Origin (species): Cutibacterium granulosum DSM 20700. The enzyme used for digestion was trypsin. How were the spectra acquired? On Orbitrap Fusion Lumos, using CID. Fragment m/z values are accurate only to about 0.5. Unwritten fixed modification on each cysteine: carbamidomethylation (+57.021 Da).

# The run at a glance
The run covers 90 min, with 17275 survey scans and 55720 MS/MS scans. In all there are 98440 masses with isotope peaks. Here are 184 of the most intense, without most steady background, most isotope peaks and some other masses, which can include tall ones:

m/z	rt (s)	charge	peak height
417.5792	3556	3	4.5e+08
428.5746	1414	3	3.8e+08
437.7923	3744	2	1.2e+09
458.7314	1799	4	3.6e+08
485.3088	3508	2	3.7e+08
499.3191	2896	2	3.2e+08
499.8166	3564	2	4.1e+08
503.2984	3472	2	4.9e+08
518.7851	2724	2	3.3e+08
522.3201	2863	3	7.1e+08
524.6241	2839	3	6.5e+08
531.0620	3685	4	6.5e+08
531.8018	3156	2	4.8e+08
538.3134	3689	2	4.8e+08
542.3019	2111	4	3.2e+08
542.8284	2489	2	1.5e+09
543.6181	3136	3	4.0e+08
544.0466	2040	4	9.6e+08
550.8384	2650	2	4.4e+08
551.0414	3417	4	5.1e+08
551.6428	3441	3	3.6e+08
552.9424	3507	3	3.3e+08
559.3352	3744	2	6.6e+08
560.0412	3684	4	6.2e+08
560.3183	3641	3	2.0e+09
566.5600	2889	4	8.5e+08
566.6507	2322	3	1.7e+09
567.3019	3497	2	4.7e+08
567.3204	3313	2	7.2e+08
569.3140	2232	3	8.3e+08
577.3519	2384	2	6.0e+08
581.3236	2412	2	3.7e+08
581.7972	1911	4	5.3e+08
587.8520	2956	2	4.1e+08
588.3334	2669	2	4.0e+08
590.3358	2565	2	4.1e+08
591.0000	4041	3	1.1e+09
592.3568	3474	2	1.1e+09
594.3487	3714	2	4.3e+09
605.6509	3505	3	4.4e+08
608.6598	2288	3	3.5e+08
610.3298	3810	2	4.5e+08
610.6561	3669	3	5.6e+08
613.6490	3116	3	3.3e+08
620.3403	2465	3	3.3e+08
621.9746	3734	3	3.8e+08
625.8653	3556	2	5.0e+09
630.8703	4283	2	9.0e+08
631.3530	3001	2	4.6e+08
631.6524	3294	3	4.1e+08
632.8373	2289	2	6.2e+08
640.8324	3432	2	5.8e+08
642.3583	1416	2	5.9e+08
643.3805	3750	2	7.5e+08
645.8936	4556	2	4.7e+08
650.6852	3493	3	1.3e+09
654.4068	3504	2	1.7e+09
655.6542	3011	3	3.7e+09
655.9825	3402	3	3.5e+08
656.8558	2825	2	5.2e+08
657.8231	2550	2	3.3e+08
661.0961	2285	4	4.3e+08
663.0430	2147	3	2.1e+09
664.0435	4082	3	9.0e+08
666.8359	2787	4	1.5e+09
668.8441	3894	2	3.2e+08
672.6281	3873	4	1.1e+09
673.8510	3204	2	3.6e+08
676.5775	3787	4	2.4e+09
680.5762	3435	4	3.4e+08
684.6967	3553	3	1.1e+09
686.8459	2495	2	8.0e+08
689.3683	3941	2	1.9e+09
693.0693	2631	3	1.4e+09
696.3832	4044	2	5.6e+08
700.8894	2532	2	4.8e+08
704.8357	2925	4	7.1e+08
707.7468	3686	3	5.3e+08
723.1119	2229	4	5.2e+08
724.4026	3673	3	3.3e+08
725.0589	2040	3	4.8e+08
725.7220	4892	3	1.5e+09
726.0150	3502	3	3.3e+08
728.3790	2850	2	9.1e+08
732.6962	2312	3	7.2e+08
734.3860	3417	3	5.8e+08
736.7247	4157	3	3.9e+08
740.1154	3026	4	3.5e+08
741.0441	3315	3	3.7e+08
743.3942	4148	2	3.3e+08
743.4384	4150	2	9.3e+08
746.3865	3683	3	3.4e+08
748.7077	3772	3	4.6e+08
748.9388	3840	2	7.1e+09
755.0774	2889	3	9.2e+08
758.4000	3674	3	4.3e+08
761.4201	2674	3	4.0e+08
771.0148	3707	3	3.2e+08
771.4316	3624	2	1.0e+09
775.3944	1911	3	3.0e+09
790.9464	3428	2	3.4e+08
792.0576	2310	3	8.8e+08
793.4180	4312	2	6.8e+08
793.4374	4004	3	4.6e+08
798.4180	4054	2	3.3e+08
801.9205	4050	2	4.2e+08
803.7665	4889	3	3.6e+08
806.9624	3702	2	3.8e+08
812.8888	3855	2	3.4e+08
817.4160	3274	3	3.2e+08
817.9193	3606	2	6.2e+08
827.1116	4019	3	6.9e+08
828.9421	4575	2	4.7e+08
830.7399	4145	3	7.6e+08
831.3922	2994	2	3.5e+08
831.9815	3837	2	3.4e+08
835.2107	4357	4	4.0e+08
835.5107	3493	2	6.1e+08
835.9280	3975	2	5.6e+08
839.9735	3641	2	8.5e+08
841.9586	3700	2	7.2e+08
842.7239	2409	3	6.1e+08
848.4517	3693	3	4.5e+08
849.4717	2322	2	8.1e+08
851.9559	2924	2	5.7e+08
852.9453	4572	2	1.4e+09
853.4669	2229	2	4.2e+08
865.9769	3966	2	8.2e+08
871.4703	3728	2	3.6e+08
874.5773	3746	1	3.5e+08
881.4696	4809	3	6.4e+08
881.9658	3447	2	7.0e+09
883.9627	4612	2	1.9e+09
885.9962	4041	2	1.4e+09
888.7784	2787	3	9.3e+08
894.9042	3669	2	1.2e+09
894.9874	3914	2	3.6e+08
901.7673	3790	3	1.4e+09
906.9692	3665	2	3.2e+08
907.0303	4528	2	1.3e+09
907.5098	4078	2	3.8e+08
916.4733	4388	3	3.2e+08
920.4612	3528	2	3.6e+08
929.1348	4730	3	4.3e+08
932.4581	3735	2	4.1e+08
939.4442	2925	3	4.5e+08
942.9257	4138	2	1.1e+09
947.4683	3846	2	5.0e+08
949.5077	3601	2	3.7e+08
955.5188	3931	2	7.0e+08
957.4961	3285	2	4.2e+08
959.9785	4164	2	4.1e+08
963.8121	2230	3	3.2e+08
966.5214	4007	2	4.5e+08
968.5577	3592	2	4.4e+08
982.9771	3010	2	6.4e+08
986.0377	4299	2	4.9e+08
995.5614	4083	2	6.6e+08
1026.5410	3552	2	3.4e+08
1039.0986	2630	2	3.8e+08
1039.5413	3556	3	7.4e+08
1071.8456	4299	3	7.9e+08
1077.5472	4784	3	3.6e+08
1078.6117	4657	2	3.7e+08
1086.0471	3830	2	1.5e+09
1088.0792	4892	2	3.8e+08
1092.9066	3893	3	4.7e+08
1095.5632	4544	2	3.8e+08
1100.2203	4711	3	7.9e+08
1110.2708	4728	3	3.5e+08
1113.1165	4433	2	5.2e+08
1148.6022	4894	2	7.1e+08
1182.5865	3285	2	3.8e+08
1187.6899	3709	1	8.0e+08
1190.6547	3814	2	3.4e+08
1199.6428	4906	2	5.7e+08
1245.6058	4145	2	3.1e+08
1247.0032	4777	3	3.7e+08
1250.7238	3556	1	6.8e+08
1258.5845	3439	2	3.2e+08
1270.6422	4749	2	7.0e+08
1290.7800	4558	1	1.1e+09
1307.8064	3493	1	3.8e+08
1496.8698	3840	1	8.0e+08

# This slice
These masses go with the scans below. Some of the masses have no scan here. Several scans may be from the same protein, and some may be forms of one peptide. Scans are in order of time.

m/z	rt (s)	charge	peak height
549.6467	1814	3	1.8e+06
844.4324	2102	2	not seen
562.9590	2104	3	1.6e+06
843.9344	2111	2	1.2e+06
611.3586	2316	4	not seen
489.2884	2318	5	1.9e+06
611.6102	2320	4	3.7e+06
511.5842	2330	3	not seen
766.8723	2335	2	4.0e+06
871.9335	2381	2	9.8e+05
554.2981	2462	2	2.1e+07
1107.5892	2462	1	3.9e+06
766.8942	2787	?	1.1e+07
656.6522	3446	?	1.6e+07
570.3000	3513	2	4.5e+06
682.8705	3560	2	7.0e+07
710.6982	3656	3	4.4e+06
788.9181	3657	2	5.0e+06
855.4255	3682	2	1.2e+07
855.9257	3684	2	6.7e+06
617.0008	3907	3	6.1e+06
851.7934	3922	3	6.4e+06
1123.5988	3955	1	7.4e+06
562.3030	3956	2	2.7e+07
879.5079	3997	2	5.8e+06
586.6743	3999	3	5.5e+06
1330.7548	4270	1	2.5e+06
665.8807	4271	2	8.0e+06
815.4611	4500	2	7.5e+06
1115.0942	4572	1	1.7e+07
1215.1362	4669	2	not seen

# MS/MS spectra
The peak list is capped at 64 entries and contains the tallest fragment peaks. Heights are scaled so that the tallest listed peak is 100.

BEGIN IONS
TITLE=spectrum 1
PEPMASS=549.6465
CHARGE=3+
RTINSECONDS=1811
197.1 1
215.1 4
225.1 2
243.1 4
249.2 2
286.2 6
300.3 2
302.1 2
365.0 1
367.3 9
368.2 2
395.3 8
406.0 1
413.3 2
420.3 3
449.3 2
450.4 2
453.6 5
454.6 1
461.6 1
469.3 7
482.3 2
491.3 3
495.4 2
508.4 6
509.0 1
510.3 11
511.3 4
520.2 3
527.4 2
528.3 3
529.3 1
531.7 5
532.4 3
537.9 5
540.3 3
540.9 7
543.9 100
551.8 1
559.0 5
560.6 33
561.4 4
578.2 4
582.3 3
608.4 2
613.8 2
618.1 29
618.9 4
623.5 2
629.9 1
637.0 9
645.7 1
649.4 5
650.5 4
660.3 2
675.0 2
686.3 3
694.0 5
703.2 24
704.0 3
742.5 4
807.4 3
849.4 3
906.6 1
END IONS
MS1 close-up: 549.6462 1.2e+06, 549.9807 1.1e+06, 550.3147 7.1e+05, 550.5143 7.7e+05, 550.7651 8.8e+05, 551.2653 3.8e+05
Rank 1: ELGLDPTTHRPIVAK (0.80) / another sequence or form (0.20)
Protein: DNA topoisomerase 1 (topA, A0A9X5R1Q4), if the peptide is right
Fragment matches:
a2+: 215.1
b2+: 243.1
b4-H2O+: 395.3
b5-H2O+ or y5-NH3+: 510.3
b5+: 528.3
prec-H2O+++: 543.9
y10++: 560.6
y11++: 618.1
y13++: 703.2

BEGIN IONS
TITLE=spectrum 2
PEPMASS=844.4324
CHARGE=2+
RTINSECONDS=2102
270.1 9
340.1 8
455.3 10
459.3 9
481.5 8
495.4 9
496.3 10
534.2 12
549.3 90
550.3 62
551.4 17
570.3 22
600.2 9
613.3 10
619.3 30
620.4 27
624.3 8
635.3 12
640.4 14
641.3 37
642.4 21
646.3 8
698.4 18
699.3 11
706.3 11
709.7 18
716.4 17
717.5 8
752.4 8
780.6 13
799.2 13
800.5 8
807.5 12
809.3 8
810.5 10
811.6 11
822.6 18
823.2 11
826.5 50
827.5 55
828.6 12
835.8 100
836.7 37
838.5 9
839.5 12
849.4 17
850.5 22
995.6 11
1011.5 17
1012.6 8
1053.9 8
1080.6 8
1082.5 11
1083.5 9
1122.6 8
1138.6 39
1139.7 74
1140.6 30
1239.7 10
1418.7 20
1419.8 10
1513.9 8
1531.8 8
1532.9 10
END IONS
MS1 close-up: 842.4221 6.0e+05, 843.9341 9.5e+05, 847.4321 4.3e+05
Rank 1: RLPQLTEGQ[+0.9840]DLTCR (0.50) / RLPQ[+0.9840]LTEGQDLTCR (0.25) / another sequence or form (0.25)
The fragments leave the site open.
Protein: DNA topoisomerase 1 (topA, A0A9X5R1Q4), if the peptide is right
Fragment matches (first sequence):
y8-H2O++: 481.5
b4+: 495.4
y4+: 549.3
y5-H2O+: 646.3
prec-H2O++: 835.8
b7+: 838.5
y7+: 850.5
y9+: 1080.6
b10-NH3+: 1122.6
b10+: 1139.7
b10+ isotope: 1140.6
y12+: 1418.7
y12+ isotope: 1419.8
y13+: 1531.8

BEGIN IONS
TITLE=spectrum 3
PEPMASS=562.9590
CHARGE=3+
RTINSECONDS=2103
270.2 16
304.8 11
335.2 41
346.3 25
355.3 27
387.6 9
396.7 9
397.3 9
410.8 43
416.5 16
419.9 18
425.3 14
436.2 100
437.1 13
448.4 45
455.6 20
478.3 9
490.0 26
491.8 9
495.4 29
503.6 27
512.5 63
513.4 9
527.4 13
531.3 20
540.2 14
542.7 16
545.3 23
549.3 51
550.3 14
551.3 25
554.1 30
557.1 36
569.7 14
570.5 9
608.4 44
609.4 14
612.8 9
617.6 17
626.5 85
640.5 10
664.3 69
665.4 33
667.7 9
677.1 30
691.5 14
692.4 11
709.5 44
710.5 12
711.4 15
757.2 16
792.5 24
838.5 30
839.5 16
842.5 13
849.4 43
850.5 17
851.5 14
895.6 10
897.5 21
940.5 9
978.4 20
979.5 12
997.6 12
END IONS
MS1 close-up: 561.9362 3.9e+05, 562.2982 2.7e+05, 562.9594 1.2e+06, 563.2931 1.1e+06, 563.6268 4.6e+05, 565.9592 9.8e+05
Rank 1: RLPQLTEGQDLTCR (0.99)
Protein: DNA topoisomerase 1 (topA, A0A9X5R1Q4)
Fragment matches:
b2+: 270.2
b5++: 304.8
y2+: 335.2
b6++: 355.3
y6++: 396.7
b7-H2O++: 410.8
b7++: 419.9
y7++: 425.3
y3+: 436.2
y3+ isotope: 437.1
b8++: 448.4
b4-NH3+: 478.3
y8++: 490.0
b4+: 495.4
b9++: 512.5
y4-H2O+ or y9-H2O++: 531.3
y9++: 540.2
y4+: 549.3
y4+ isotope: 550.3
prec-H2O+++: 557.1
b5+: 608.4
b5+ isotope: 609.4
b11-H2O++: 617.6
b11++: 626.5
y5+: 664.3
y5+ isotope: 665.4
b12++: 677.1
b6-H2O+: 691.5
b6+ or y12++: 709.5
y6+: 792.5
b7+: 838.5
b7+ isotope: 839.5
y7+: 849.4
y7+ isotope: 850.5
b8+: 895.6
y8+: 978.4
y8+ isotope: 979.5

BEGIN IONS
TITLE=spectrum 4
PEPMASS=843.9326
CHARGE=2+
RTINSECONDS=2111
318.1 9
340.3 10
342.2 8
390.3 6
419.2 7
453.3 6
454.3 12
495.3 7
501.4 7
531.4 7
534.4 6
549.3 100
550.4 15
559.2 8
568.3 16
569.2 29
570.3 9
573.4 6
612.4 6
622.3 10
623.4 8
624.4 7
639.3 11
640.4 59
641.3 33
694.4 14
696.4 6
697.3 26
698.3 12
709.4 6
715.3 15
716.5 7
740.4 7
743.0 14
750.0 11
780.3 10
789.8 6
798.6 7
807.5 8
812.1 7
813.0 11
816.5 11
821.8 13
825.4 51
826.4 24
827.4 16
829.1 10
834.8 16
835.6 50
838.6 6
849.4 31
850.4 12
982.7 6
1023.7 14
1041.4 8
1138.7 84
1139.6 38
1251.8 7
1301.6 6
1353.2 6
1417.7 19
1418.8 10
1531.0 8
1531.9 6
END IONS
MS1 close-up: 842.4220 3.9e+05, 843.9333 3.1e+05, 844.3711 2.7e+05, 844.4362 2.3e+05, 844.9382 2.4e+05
The same neutral mass as scan 3, at another charge and at about the same time. The peaks in common include scan 3's b4+, b7+, y4+ and y7+.
Rank 1: RLPQLTEGQDLTCR (0.99)
Protein: DNA topoisomerase 1 (topA, A0A9X5R1Q4)
Fragment matches:
y2-NH3+: 318.1
y3-NH3+: 419.2
b4+: 495.3
y4+: 549.3
y4+ isotope: 550.4
b6+: 709.4
prec-H2O++: 834.8
b7+: 838.6
y7+: 849.4
y7+ isotope: 850.4
b9+: 1023.7
b10+: 1138.7
b10+ isotope: 1139.6
b11+: 1251.8
y12+: 1417.7
y12+ isotope: 1418.8
y13+: 1531.0
y13+ isotope: 1531.9

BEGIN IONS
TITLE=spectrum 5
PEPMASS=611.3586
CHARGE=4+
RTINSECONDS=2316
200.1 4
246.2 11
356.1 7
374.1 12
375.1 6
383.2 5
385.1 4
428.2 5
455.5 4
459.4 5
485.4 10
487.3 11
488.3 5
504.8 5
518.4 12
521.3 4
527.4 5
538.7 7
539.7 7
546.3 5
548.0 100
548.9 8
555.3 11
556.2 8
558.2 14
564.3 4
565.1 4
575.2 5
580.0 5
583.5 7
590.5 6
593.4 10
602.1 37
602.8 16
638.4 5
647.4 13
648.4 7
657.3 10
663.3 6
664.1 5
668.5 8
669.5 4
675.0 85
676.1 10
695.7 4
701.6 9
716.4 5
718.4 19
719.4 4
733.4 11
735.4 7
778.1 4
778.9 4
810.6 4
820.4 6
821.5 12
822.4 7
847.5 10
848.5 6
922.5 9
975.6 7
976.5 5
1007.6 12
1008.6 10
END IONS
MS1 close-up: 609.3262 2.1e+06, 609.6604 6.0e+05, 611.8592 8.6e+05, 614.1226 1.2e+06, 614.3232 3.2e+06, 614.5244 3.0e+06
Rank 1: AAAKPPLRELGEDPNSKLPIVVK (0.90)
Protein: DNA topoisomerase 1 (topA, A0A9X5R1Q4)
Fragment matches:
y2+: 246.2
b6-H2O+: 518.4
y10++: 548.0
y5+: 555.3
y6+: 668.5
y6+ isotope: 669.5
b13++: 675.0
b21+++: 733.4

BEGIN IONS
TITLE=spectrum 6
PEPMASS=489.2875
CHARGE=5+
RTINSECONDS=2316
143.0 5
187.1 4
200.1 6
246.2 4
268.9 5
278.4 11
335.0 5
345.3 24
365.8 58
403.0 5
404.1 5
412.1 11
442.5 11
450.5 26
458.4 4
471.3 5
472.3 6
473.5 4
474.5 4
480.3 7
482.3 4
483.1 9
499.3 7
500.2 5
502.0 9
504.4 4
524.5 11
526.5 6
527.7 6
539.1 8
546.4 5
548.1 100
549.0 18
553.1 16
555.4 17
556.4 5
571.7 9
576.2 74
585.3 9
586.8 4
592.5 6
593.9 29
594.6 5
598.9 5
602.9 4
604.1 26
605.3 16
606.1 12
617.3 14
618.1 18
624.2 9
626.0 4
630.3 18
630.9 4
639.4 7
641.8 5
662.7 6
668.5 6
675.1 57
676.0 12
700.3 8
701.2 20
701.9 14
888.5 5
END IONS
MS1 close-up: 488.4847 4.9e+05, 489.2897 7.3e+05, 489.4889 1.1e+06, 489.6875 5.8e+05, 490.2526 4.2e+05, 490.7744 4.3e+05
The same neutral mass as scan 5, in a different charge state and at about the same time. Recurring here: that scan's b13++, y2+, y5+, y6+ and y10++.
Rank 1: AAAKPPLRELGEDPNSKLPIVVK (0.99)
Protein: DNA topoisomerase 1 (topA, A0A9X5R1Q4)
Fragment matches:
b2+: 143.0
y2+: 246.2
y5++: 278.4
y3+: 345.3
b12+++: 412.1
y8++: 442.5
b13+++: 450.5
y4+: 458.4
b10++: 524.5
y10++: 548.1
b11++: 553.1
y5+: 555.4
y5+ isotope: 556.4
b12++: 617.3
b18+++: 630.3
y6+: 668.5
b13++: 675.1
y19+++: 701.2

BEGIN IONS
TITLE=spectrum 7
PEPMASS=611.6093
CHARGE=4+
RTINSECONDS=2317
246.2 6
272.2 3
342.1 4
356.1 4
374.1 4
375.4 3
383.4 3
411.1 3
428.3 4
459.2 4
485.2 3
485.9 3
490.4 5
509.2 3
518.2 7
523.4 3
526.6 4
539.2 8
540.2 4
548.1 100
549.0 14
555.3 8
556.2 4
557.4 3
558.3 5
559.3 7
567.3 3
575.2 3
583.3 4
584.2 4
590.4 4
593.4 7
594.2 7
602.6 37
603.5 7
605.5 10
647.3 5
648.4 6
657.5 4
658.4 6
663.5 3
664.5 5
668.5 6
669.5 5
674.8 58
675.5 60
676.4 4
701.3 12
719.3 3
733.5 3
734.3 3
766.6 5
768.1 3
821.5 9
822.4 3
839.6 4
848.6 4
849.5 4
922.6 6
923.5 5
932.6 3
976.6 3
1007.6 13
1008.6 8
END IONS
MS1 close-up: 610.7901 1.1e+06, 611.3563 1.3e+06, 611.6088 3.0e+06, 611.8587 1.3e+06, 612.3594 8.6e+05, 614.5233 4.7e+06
Rank 1: AAAKPPLRELGEDPNSKLPIVVK as its M+1 isotope (0.90)
Protein: DNA topoisomerase 1 (topA, A0A9X5R1Q4)
Fragment matches:
y2+: 246.2
b4+: 342.1
y10++: 548.1
y5+: 555.3
y5+ isotope: 556.2
y11++: 605.5
y6+: 668.5
b13++: 674.8
y19+++: 701.3

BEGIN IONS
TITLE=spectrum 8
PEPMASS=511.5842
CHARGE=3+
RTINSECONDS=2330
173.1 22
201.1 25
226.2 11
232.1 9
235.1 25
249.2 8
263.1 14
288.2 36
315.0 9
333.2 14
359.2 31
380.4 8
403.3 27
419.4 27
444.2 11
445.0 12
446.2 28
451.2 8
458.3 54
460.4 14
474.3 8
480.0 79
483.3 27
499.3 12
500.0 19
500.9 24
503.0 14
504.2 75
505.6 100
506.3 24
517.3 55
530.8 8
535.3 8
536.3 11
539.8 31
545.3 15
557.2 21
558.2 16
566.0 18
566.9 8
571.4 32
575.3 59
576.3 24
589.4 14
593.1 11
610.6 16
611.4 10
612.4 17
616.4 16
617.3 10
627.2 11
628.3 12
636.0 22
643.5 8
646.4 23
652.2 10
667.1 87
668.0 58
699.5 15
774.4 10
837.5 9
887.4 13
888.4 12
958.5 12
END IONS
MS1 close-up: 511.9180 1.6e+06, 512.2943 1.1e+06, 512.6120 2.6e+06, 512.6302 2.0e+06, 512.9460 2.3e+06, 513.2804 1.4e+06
Rank 1: DFTSHGELAATDLR (0.99)
Protein: DNA topoisomerase 1 (topA, A0A9X5R1Q4)
Fragment matches:
a2+: 235.1
b2+: 263.1
y2+: 288.2
y7++: 380.4
y3+: 403.3
b8++: 444.2
y8++: 445.0
b4+: 451.2
b9++: 480.0
y4+: 504.2
prec-H2O+++: 505.6
b11++: 566.0
y5+: 575.3
y5+ isotope: 576.3
y12++: 636.0
y6+: 646.4
b7+: 774.4
b8+: 887.4
b9+: 958.5

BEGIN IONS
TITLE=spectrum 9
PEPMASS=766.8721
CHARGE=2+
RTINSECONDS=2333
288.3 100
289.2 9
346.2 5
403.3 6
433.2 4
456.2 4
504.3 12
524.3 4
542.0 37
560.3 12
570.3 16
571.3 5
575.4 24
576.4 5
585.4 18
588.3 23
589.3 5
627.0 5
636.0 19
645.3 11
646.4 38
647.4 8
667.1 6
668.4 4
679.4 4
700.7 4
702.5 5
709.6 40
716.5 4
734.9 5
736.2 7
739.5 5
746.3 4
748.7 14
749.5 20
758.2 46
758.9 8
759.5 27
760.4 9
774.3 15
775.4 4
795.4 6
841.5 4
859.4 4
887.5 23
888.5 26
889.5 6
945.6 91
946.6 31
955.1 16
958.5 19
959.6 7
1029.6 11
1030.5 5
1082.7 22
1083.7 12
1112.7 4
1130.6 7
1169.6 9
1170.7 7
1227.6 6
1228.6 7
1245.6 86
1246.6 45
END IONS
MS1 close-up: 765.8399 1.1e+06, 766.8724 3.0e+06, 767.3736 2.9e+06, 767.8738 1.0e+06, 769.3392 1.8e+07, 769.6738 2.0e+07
The same neutral mass as scan 8, at another charge and at about the same time. The peaks in common include scan 8's b8+, b9+, y2+, y3+, y4+, y5+, y6+ and y12++.
Rank 1: DFTSHGELAATDLR (0.99)
Protein: DNA topoisomerase 1 (topA, A0A9X5R1Q4)
Fragment matches:
y2+: 288.3
b3-H2O+: 346.2
y3+: 403.3
b4-H2O+: 433.2
y4+: 504.3
y10++: 542.0
a5+: 560.3
b5-H2O+: 570.3
y5+: 575.4
y5+ isotope: 576.4
y11++: 585.4
b5+: 588.3
b5+ isotope: 589.3
y12++: 636.0
b6+: 645.3
y6+: 646.4
y6+ isotope: 647.4
y13++: 709.6
prec-H2O++: 758.2
y7+: 759.5
y7+ isotope: 760.4
b7+: 774.3
b7+ isotope: 775.4
a8+: 859.4
b8+: 887.5
y8+: 888.5
y8+ isotope: 889.5
y9+: 945.6
y9+ isotope: 946.6
b9+: 958.5
b9+ isotope: 959.6
b10+: 1029.6
b10+ isotope: 1030.5
y10+: 1082.7
y10+ isotope: 1083.7
b11-H2O+: 1112.7
b11+: 1130.6
y11+: 1169.6
y11+ isotope: 1170.7
b12-H2O+: 1227.6
b12+: 1245.6
b12+ isotope: 1246.6

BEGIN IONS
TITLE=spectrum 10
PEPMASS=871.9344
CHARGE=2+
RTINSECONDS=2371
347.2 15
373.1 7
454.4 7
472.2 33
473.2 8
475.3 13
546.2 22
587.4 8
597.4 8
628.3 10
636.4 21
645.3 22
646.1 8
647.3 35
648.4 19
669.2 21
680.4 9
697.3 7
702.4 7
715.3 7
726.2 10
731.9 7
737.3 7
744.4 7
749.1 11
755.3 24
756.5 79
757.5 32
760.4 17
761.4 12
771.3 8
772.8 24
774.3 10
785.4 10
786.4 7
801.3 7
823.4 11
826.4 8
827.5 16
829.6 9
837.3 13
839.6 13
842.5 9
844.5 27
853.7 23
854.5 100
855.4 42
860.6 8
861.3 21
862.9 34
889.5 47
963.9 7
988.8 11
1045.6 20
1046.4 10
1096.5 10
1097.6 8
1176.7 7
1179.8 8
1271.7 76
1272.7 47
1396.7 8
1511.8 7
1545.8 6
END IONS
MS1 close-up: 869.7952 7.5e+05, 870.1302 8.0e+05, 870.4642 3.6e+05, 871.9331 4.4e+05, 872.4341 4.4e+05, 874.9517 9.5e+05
Rank 1: VVGTDPEGVEITAQN[+0.9840]GR (0.98)
Protein: DNA topoisomerase 1 (topA, A0A9X5R1Q4)
Fragment matches:
y3+: 347.2
b5-H2O+: 454.4
b5+: 472.2
b5+ isotope: 473.2
y4+: 475.3
y5+: 546.2
y12++: 636.4
y6+: 647.3
y6+ isotope: 648.4
b7-H2O+: 680.4
b8-H2O+: 737.3
y14++: 744.4
b8+: 755.3
y7+: 760.4
y15++: 772.8
a9+: 826.4
b9+: 854.5
b9+ isotope: 855.4
prec-H2O++: 862.9
y8+: 889.5
y10+: 1045.6
y10+ isotope: 1046.4
b11+: 1096.5
b11+ isotope: 1097.6
y12+: 1271.7
y12+ isotope: 1272.7
b14+: 1396.7
b15+: 1511.8

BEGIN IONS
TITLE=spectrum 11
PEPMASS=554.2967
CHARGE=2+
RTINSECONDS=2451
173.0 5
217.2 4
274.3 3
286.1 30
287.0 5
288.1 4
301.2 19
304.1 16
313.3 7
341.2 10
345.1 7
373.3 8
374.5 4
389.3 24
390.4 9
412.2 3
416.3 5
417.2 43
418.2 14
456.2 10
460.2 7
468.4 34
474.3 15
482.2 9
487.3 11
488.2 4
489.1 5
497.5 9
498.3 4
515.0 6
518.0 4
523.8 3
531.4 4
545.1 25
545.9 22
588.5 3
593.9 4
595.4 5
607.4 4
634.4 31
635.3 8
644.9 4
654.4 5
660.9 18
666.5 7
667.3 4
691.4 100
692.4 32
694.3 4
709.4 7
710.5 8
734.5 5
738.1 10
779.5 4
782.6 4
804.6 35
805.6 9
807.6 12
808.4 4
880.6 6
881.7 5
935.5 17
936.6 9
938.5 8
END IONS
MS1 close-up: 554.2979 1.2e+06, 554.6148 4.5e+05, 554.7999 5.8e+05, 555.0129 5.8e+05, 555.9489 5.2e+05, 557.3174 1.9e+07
Rank 1: ATMIGGYLGPK (0.99)
Protein: DNA topoisomerase 1 (topA, A0A9X5R1Q4)
Fragment matches:
b2+: 173.0
b3-H2O+: 286.1
y3+: 301.2
b3+: 304.1
a4+: 389.3
b4+: 417.2
b4+ isotope: 418.2
b5-H2O+: 456.2
y9++: 468.4
b5+: 474.3
b6+: 531.4
y6+: 634.4
y6+ isotope: 635.3
y7+: 691.4
y7+ isotope: 692.4
b7+: 694.3
y8+: 804.6
y8+ isotope: 805.6
b8+: 807.6
b8+ isotope: 808.4
y9+: 935.5
y9+ isotope: 936.6

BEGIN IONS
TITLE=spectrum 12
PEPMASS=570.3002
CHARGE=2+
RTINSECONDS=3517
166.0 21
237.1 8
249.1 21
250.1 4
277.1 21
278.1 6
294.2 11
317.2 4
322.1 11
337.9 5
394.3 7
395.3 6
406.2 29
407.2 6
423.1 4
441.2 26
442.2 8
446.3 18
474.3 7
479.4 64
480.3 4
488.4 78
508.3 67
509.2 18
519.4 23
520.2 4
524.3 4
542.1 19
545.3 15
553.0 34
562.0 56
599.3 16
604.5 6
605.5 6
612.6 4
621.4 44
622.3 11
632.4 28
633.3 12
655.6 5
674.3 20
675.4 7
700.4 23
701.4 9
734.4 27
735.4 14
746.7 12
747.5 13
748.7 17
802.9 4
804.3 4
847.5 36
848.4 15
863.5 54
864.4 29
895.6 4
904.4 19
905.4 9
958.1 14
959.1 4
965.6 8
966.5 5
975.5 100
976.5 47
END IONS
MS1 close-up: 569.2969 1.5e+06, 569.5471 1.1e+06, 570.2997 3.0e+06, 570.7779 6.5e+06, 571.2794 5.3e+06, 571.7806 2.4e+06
Rank 1: LYELIWM[+15.9949]R (0.99)
Protein: DNA topoisomerase 1 (topA, A0A9X5R1Q4)
Fragment matches:
a2+: 249.1
b2+: 277.1
y2+: 322.1
b3+: 406.2
b3+ isotope: 407.2
y3+: 508.3
y3+ isotope: 509.2
b4+: 519.4
b4+ isotope: 520.2
y4+: 621.4
y4+ isotope: 622.3
b5+: 632.4
b5+ isotope: 633.3
y5+: 734.4
y5+ isotope: 735.4
y6+: 863.5
y6+ isotope: 864.4
b7+: 965.6
b7+ isotope: 966.5

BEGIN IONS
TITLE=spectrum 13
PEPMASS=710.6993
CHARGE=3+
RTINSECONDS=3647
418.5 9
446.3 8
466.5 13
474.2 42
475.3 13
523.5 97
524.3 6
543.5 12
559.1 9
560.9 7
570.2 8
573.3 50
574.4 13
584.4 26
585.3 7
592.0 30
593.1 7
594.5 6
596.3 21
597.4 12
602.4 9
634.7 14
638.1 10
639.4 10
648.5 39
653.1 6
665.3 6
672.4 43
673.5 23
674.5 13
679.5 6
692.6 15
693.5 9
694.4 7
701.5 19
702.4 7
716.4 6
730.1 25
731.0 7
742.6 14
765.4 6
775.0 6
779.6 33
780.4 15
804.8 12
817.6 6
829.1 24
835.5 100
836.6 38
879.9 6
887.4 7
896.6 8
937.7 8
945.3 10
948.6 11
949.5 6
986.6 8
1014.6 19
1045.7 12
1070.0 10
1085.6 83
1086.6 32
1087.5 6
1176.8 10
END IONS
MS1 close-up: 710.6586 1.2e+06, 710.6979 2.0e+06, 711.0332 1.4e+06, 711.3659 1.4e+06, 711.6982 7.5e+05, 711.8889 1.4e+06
Rank 1: TGVDIDHEFAPIYVVPTEK (0.99)
Protein: DNA topoisomerase 1 (topA, A0A9X5R1Q4)
Fragment matches:
y7++: 418.5
y4+: 474.2
y4+ isotope: 475.3
y9++: 523.5
b10++: 543.5
y10++: 559.1
y5+: 573.3
y5+ isotope: 574.4
b11++: 592.0
b12-H2O++: 639.4
b12++: 648.5
y6+: 672.4
y6+ isotope: 673.5
b13++: 730.1
y13++: 765.4
b14++: 779.6
y7-H2O+: 817.6
b15++: 829.1
y7+: 835.5
y7+ isotope: 836.6
y8+: 948.6
y8+ isotope: 949.5
y17++: 986.6
b9+: 1014.6
y9+: 1045.7
b10+: 1085.6
b10+ isotope: 1086.6

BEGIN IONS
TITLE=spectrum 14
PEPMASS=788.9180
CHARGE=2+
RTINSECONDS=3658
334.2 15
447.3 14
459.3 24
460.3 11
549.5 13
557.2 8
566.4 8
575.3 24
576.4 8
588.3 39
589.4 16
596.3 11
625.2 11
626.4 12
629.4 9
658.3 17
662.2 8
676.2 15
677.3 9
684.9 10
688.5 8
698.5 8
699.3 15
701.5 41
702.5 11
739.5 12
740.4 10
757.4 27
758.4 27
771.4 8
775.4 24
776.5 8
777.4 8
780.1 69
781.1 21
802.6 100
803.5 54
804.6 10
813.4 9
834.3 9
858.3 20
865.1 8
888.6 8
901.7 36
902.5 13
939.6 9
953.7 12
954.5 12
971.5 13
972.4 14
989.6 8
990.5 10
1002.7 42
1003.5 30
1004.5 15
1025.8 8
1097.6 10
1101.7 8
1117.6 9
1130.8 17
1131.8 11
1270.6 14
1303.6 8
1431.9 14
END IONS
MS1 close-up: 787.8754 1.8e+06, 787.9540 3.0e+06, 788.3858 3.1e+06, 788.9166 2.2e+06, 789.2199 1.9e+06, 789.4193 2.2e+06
Rank 1: SMDLQTVTLEQALK (0.99)
Protein: DNA topoisomerase 1 (topA, A0A9X5R1Q4)
Fragment matches:
b3+: 334.2
b4+: 447.3
y4+: 459.3
b5+: 575.3
b5+ isotope: 576.4
y5+: 588.3
y5+ isotope: 589.4
b6-H2O+: 658.3
b6+: 676.2
y6+: 701.5
y6+ isotope: 702.5
b7-H2O+: 757.4
b7+: 775.4
b7+ isotope: 776.5
prec-H2O++: 780.1
y7+: 802.6
y7+ isotope: 803.5
y8+: 901.7
y8+ isotope: 902.5
b9-H2O+: 971.5
b9+: 989.6
y9+: 1002.7
y9+ isotope: 1003.5
b10-NH3+: 1101.7
y10+: 1130.8
y10+ isotope: 1131.8

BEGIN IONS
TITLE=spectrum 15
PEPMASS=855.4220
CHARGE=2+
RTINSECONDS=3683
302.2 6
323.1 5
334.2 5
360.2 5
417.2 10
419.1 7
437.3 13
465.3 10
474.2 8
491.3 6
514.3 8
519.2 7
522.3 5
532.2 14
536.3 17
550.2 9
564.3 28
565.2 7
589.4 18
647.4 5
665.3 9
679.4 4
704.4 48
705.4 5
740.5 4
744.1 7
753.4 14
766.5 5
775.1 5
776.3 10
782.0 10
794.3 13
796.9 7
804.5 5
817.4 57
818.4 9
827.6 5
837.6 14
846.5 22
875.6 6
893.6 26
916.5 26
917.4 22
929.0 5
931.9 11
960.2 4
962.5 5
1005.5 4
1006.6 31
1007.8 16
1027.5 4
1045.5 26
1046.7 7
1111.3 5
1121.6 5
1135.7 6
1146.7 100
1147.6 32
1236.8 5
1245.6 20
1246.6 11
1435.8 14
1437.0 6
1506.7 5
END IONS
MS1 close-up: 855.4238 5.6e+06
Rank 1: FGPYVTEVLDDAQAGK (0.99)
Protein: DNA topoisomerase 1 (topA, A0A9X5R1Q4)
Fragment matches:
b3+: 302.2
a4+: 437.3
b4+: 465.3
y5+: 474.2
a5+: 536.3
b5+: 564.3
b5+ isotope: 565.2
y6+: 589.4
b6-H2O+: 647.4
b6+: 665.3
y7+: 704.4
y7+ isotope: 705.4
y14++: 753.4
a7+: 766.5
b7-H2O+: 776.3
y15++: 782.0
b7+: 794.3
y8+: 817.4
y8+ isotope: 818.4
prec-H2O++: 846.5
b8-H2O+: 875.6
b8+: 893.6
y9+: 916.5
b9+: 1006.6
b9+ isotope: 1007.8
y10-H2O+: 1027.5
y10+: 1045.5
b10+: 1121.6
y11+: 1146.7
y11+ isotope: 1147.6
b11+: 1236.8
y12+: 1245.6
y12+ isotope: 1246.6
b13+: 1435.8
b14+: 1506.7

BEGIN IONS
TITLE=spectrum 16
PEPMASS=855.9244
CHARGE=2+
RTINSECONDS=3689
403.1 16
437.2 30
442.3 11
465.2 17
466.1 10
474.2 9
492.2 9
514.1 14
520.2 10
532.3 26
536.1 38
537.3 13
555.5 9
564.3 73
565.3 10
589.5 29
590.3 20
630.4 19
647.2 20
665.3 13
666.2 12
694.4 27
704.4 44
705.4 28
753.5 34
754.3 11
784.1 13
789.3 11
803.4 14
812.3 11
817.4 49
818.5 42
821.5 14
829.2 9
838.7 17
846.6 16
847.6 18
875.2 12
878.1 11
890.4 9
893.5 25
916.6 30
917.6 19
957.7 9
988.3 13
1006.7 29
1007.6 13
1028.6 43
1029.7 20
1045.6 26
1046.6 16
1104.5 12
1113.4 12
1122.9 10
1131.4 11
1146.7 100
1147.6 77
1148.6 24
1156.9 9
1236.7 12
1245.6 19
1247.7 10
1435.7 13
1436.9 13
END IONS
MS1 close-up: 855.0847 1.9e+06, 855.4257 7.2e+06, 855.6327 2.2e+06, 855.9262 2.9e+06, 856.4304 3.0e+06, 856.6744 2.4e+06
Rank 1: FGPYVTEVLDDAQAGK as its M+1 isotope (0.99)
Protein: DNA topoisomerase 1 (topA, A0A9X5R1Q4)
Fragment matches:
y4+: 403.1
a4+: 437.2
b4+: 465.2
y5+: 474.2
b5+: 564.3
b5+ isotope: 565.3
y6+: 589.5
b6+: 665.3
y7+: 704.4
y14++: 753.5
y8+: 817.4
prec-H2O++: 846.6
b8+: 893.5
y9+: 916.6
y9+ isotope: 917.6
b9+: 1006.7
b9+ isotope: 1007.6
y10-NH3+: 1028.6
y10-NH3+ isotope: 1029.7
y10+: 1045.6
y10+ isotope: 1046.6
y11+: 1146.7
y11+ isotope: 1147.6
b11+: 1236.7
y12+: 1245.6
b13+: 1435.7

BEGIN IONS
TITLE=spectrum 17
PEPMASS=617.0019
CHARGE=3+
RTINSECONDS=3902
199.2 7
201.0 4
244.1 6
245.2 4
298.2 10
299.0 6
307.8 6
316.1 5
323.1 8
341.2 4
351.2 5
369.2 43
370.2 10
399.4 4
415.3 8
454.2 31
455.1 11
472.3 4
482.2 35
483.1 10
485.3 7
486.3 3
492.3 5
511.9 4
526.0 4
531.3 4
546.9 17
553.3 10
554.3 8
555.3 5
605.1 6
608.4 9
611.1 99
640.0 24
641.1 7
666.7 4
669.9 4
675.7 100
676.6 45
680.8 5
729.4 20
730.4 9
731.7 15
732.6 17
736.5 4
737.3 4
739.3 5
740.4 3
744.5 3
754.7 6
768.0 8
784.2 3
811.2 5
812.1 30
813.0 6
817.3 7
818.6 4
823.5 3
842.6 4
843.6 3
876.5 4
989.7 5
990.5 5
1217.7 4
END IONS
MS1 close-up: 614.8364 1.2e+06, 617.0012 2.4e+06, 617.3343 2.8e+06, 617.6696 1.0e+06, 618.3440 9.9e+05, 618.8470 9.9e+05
Rank 1: EGEAIAWHLLDELKPK (0.99)
Protein: DNA topoisomerase 1 (topA, A0A9X5R1Q4)
Fragment matches:
y2+: 244.1
b3-H2O+: 298.2
y5++: 307.8
b3+: 316.1
b4-H2O+: 369.2
b4-H2O+ isotope: 370.2
b5-H2O+: 482.2
b5-H2O+ isotope: 483.1
y4+: 485.3
y4+ isotope: 486.3
y9++: 546.9
b6-H2O+: 553.3
prec-H2O+++: 611.1
y10++: 640.0
y11++: 675.7
y6+: 729.4
y6+ isotope: 730.4
y12++: 731.7
y7+: 842.6

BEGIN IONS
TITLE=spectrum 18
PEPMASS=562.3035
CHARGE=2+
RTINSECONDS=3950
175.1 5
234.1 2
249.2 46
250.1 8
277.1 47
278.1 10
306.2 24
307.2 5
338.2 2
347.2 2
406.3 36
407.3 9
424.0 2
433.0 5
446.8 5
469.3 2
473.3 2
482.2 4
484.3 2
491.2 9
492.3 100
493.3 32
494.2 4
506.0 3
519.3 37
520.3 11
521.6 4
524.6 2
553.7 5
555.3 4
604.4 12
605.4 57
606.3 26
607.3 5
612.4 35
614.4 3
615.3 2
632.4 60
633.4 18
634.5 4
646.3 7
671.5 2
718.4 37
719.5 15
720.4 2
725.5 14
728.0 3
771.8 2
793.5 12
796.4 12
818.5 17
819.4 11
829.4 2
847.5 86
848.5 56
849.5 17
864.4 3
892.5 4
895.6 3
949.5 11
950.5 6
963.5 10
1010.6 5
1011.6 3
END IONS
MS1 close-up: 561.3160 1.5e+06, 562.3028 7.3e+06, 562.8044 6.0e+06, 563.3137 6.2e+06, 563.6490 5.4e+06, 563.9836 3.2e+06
Compared with scan 12, this peptide measures about 15.99 Da lighter. The peaks in common include scan 12's b2+, b3+, b4+ and b5+. Moved by the same mass: scan 12's b7+ to 949.5, y2+ to 306.2, y3+ to 492.3, y4+ to 605.4, y5+ to 718.4.
Rank 1: LYELIWMR (0.99)
Protein: DNA topoisomerase 1 (topA, A0A9X5R1Q4)
Fragment matches:
y1+: 175.1
a2+: 249.2
b2+: 277.1
y2+: 306.2
b3+: 406.3
b3+ isotope: 407.3
y3+: 492.3
y3+ isotope: 493.3
y7++: 506.0
b4+: 519.3
b4+ isotope: 520.3
a5+: 604.4
y4+: 605.4
y4+ isotope: 606.3
b5-H2O+: 614.4
b5+: 632.4
b5+ isotope: 633.4
y5+: 718.4
y5+ isotope: 719.5
b6+: 818.5
b6+ isotope: 819.4
y6-H2O+: 829.4
y6+: 847.5
y6+ isotope: 848.5
b7+: 949.5
b7+ isotope: 950.5
y7+: 1010.6
y7+ isotope: 1011.6

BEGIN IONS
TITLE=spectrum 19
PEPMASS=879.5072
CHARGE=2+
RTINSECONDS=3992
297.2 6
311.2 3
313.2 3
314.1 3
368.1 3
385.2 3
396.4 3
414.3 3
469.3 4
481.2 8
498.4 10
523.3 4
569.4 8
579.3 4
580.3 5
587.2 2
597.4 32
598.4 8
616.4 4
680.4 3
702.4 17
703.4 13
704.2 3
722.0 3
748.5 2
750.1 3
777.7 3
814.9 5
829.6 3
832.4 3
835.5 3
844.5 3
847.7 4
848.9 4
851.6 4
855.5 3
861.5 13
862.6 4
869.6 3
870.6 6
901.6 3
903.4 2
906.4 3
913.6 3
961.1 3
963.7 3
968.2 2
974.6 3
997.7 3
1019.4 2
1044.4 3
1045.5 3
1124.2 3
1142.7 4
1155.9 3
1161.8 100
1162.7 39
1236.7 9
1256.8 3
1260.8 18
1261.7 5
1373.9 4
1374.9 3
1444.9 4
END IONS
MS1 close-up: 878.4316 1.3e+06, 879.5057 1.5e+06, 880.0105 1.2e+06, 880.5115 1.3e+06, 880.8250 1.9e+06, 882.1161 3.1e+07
Rank 1: KGQALVPTWLAFAVTR (0.90)
Protein: DNA topoisomerase 1 (topA, A0A9X5R1Q4)
Fragment matches:
b3-NH3+: 297.2
b4+: 385.2
b5+: 498.4
a6+: 569.4
b6+: 597.4
b6+ isotope: 598.4
prec-H2O++: 870.6
y10+: 1161.8
y10+ isotope: 1162.7
y11+: 1260.8
y11+ isotope: 1261.7
y12+: 1373.9
y12+ isotope: 1374.9
y13+: 1444.9

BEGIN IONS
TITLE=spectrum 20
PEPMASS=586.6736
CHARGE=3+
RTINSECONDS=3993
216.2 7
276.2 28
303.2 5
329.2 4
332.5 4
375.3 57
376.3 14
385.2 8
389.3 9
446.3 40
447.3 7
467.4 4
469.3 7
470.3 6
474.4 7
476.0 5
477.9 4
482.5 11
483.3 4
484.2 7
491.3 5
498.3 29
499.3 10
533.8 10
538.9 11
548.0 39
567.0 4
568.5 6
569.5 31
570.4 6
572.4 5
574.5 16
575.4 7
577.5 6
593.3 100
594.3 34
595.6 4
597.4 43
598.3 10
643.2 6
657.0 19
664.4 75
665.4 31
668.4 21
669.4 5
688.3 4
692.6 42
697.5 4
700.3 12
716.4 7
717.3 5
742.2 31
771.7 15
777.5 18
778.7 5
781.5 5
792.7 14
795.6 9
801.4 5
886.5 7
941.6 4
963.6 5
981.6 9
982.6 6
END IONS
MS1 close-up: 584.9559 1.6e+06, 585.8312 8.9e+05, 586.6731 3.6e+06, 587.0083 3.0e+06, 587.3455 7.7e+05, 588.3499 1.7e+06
Same neutral mass as scan 19, in a different charge state and at about the same time. Recurring here: that scan's b4+, b5+ and b6+.
Rank 1: KGQALVPTWLAFAVTR (0.99)
Protein: DNA topoisomerase 1 (topA, A0A9X5R1Q4)
Fragment matches:
y2+: 276.2
y3+: 375.3
y3+ isotope: 376.3
b4+: 385.2
y7++ or b8-H2O++: 389.3
y4+: 446.3
y4+ isotope: 447.3
y8++ or b9-H2O++: 482.5
b9++: 491.3
b5+: 498.3
b5+ isotope: 499.3
b10-H2O++: 538.9
b10++: 548.0
b11-H2O++: 574.5
y5+: 593.3
y5+ isotope: 594.3
b6+: 597.4
b6+ isotope: 598.3
b12++: 657.0
y6+: 664.4
y6+ isotope: 665.4
b13++: 692.6
b14++: 742.2
y7+: 777.5
y7+ isotope: 778.7
b15++: 792.7
b8+: 795.6
b9+: 981.6
b9+ isotope: 982.6

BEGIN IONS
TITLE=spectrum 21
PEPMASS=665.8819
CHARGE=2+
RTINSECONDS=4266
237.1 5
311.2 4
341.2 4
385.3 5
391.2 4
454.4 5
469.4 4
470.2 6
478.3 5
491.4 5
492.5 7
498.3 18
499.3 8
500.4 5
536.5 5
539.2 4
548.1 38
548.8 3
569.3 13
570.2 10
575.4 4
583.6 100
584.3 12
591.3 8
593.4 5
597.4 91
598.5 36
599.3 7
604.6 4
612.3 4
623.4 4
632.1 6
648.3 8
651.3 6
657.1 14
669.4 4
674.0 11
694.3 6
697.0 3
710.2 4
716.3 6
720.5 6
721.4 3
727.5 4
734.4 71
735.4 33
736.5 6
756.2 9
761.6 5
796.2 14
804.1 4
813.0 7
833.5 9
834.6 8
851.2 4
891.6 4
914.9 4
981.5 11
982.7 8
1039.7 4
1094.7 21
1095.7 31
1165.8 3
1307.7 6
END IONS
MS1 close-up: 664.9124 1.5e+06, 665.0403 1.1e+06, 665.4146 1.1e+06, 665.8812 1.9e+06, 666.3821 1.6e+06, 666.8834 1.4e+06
Against scan 20, the neutral mass is about 427.25 Da lighter. Recurring here: that scan's b4+, b5+, b6+, b9+ and b10++. Moved by the same mass: scan 20's y6+ to 237.1 (y2+ here).
Rank 1: KGQALVPTWLAF (0.99)
Protein: DNA topoisomerase 1 (topA, A0A9X5R1Q4)
Fragment matches:
y2+: 237.1
b4+: 385.3
b5+: 498.3
b10++: 548.1
a6+: 569.3
b11++: 583.6
b6+: 597.4
b6+ isotope: 598.5
prec-H2O++: 657.1
b7+: 694.3
y6-H2O+: 716.3
y6+: 734.4
y6+ isotope: 735.4
y7+: 833.5
b9+: 981.5
b9+ isotope: 982.7
b10+: 1094.7
b11+: 1165.8

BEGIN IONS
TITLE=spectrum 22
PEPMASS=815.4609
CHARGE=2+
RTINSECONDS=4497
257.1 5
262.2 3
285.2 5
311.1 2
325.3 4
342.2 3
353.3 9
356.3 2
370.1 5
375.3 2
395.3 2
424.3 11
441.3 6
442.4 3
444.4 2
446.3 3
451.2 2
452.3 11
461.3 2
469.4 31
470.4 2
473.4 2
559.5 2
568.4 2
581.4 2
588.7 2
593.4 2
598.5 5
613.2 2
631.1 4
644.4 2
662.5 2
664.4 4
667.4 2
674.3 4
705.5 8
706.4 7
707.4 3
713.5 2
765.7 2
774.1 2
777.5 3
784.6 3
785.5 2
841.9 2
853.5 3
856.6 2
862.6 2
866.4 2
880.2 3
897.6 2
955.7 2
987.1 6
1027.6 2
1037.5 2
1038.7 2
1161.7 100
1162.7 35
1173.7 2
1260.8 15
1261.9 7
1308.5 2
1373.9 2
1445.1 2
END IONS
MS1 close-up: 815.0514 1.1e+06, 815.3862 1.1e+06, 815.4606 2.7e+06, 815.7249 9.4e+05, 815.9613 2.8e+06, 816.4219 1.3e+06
Against scan 20, the neutral mass is about 128.09 Da lighter. The peaks in common include scan 20's y3+, y4+, y5+, y6+ and y7+. Shifted by that mass: scan 20's b4+ to 257.1 (b3+ here), b5+ to 370.1 (b4+ here), b6+ to 469.4 (b5+ here), b8+ to 667.4 (b7+ here), b9+ to 853.5 (b8+ here).
Rank 1: GQALVPTWLAFAVTR (0.99)
Protein: DNA topoisomerase 1 (topA, A0A9X5R1Q4)
Fragment matches:
b3+: 257.1
a4+: 342.2
b4-NH3+: 353.3
b4+: 370.1
y3+: 375.3
a5+: 441.3
y4+: 446.3
b5-NH3+: 452.3
b5+: 469.4
b5+ isotope: 470.4
y10++: 581.4
y5+: 593.4
y11++: 631.1
y6+: 664.4
b7+: 667.4
y7+: 777.5
b8+: 853.5
b10+: 1037.5
b10+ isotope: 1038.7
y10+: 1161.7
y10+ isotope: 1162.7
y11+: 1260.8
y11+ isotope: 1261.9

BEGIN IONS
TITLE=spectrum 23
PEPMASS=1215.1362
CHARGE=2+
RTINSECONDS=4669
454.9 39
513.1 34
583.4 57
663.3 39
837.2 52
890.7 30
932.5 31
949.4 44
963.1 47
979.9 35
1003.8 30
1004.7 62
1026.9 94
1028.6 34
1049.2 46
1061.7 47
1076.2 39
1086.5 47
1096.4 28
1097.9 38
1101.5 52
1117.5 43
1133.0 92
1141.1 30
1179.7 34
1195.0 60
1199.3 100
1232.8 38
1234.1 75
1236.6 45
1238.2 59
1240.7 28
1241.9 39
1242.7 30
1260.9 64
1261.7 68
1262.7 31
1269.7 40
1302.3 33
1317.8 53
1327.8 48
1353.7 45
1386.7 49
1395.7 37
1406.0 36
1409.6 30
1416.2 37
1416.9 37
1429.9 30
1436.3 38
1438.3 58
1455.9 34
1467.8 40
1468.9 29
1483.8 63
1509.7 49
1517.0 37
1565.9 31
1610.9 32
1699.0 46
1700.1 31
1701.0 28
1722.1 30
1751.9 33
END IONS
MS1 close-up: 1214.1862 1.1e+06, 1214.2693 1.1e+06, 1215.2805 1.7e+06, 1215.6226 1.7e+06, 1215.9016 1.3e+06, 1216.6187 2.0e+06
Rank 1: no reliable match

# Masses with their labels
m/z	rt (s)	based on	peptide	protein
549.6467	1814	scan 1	ELGLDPTTHRPIVAK (uncertain)	topA, if the peptide is right
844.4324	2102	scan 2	RLPQLTEGQ[+0.9840]DLTCR (only a guess)	topA, if the peptide is right
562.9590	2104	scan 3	RLPQLTEGQDLTCR	topA
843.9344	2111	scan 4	RLPQLTEGQDLTCR	topA
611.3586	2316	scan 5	AAAKPPLRELGEDPNSKLPIVVK	topA
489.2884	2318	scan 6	AAAKPPLRELGEDPNSKLPIVVK	topA
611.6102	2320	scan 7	AAAKPPLRELGEDPNSKLPIVVK as its M+1 isotope	topA
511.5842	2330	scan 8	DFTSHGELAATDLR	topA
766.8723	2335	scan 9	DFTSHGELAATDLR	topA
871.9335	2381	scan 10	VVGTDPEGVEITAQN[+0.9840]GR	topA
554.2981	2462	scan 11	ATMIGGYLGPK	topA
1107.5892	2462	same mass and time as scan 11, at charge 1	ATMIGGYLGPK	topA
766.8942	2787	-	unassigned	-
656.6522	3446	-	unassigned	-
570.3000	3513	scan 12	LYELIWM[+15.9949]R	topA
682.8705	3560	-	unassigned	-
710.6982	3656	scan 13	TGVDIDHEFAPIYVVPTEK	topA
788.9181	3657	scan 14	SMDLQTVTLEQALK	topA
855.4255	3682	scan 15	FGPYVTEVLDDAQAGK	topA
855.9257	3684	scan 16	FGPYVTEVLDDAQAGK as its M+1 isotope	topA
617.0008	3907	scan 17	EGEAIAWHLLDELKPK	topA
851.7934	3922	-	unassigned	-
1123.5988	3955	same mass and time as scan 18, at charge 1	LYELIWMR	topA
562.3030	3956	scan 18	LYELIWMR	topA
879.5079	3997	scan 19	KGQALVPTWLAFAVTR	topA
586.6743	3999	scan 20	KGQALVPTWLAFAVTR	topA
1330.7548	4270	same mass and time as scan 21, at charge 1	KGQALVPTWLAF	topA
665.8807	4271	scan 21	KGQALVPTWLAF	topA
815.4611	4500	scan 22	GQALVPTWLAFAVTR	topA
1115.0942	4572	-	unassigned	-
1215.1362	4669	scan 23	unassigned	-

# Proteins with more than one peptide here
- Scans 3, 4, 5, 6, 7, 8, 9, 10, 11, 12, 13, 14, 15, 16, 17, 18, 19, 20, 21 and 22: 13 peptides of DNA topoisomerase 1 (topA, A0A9X5R1Q4). These scans cover residues 16-26, 58-76, 102-117, 237-250, 394-401, 471-484, 535-550, 701-716, 734-747, 754-770 and 811-833 of its 947 residues. Scans 1 and 2 may belong here too.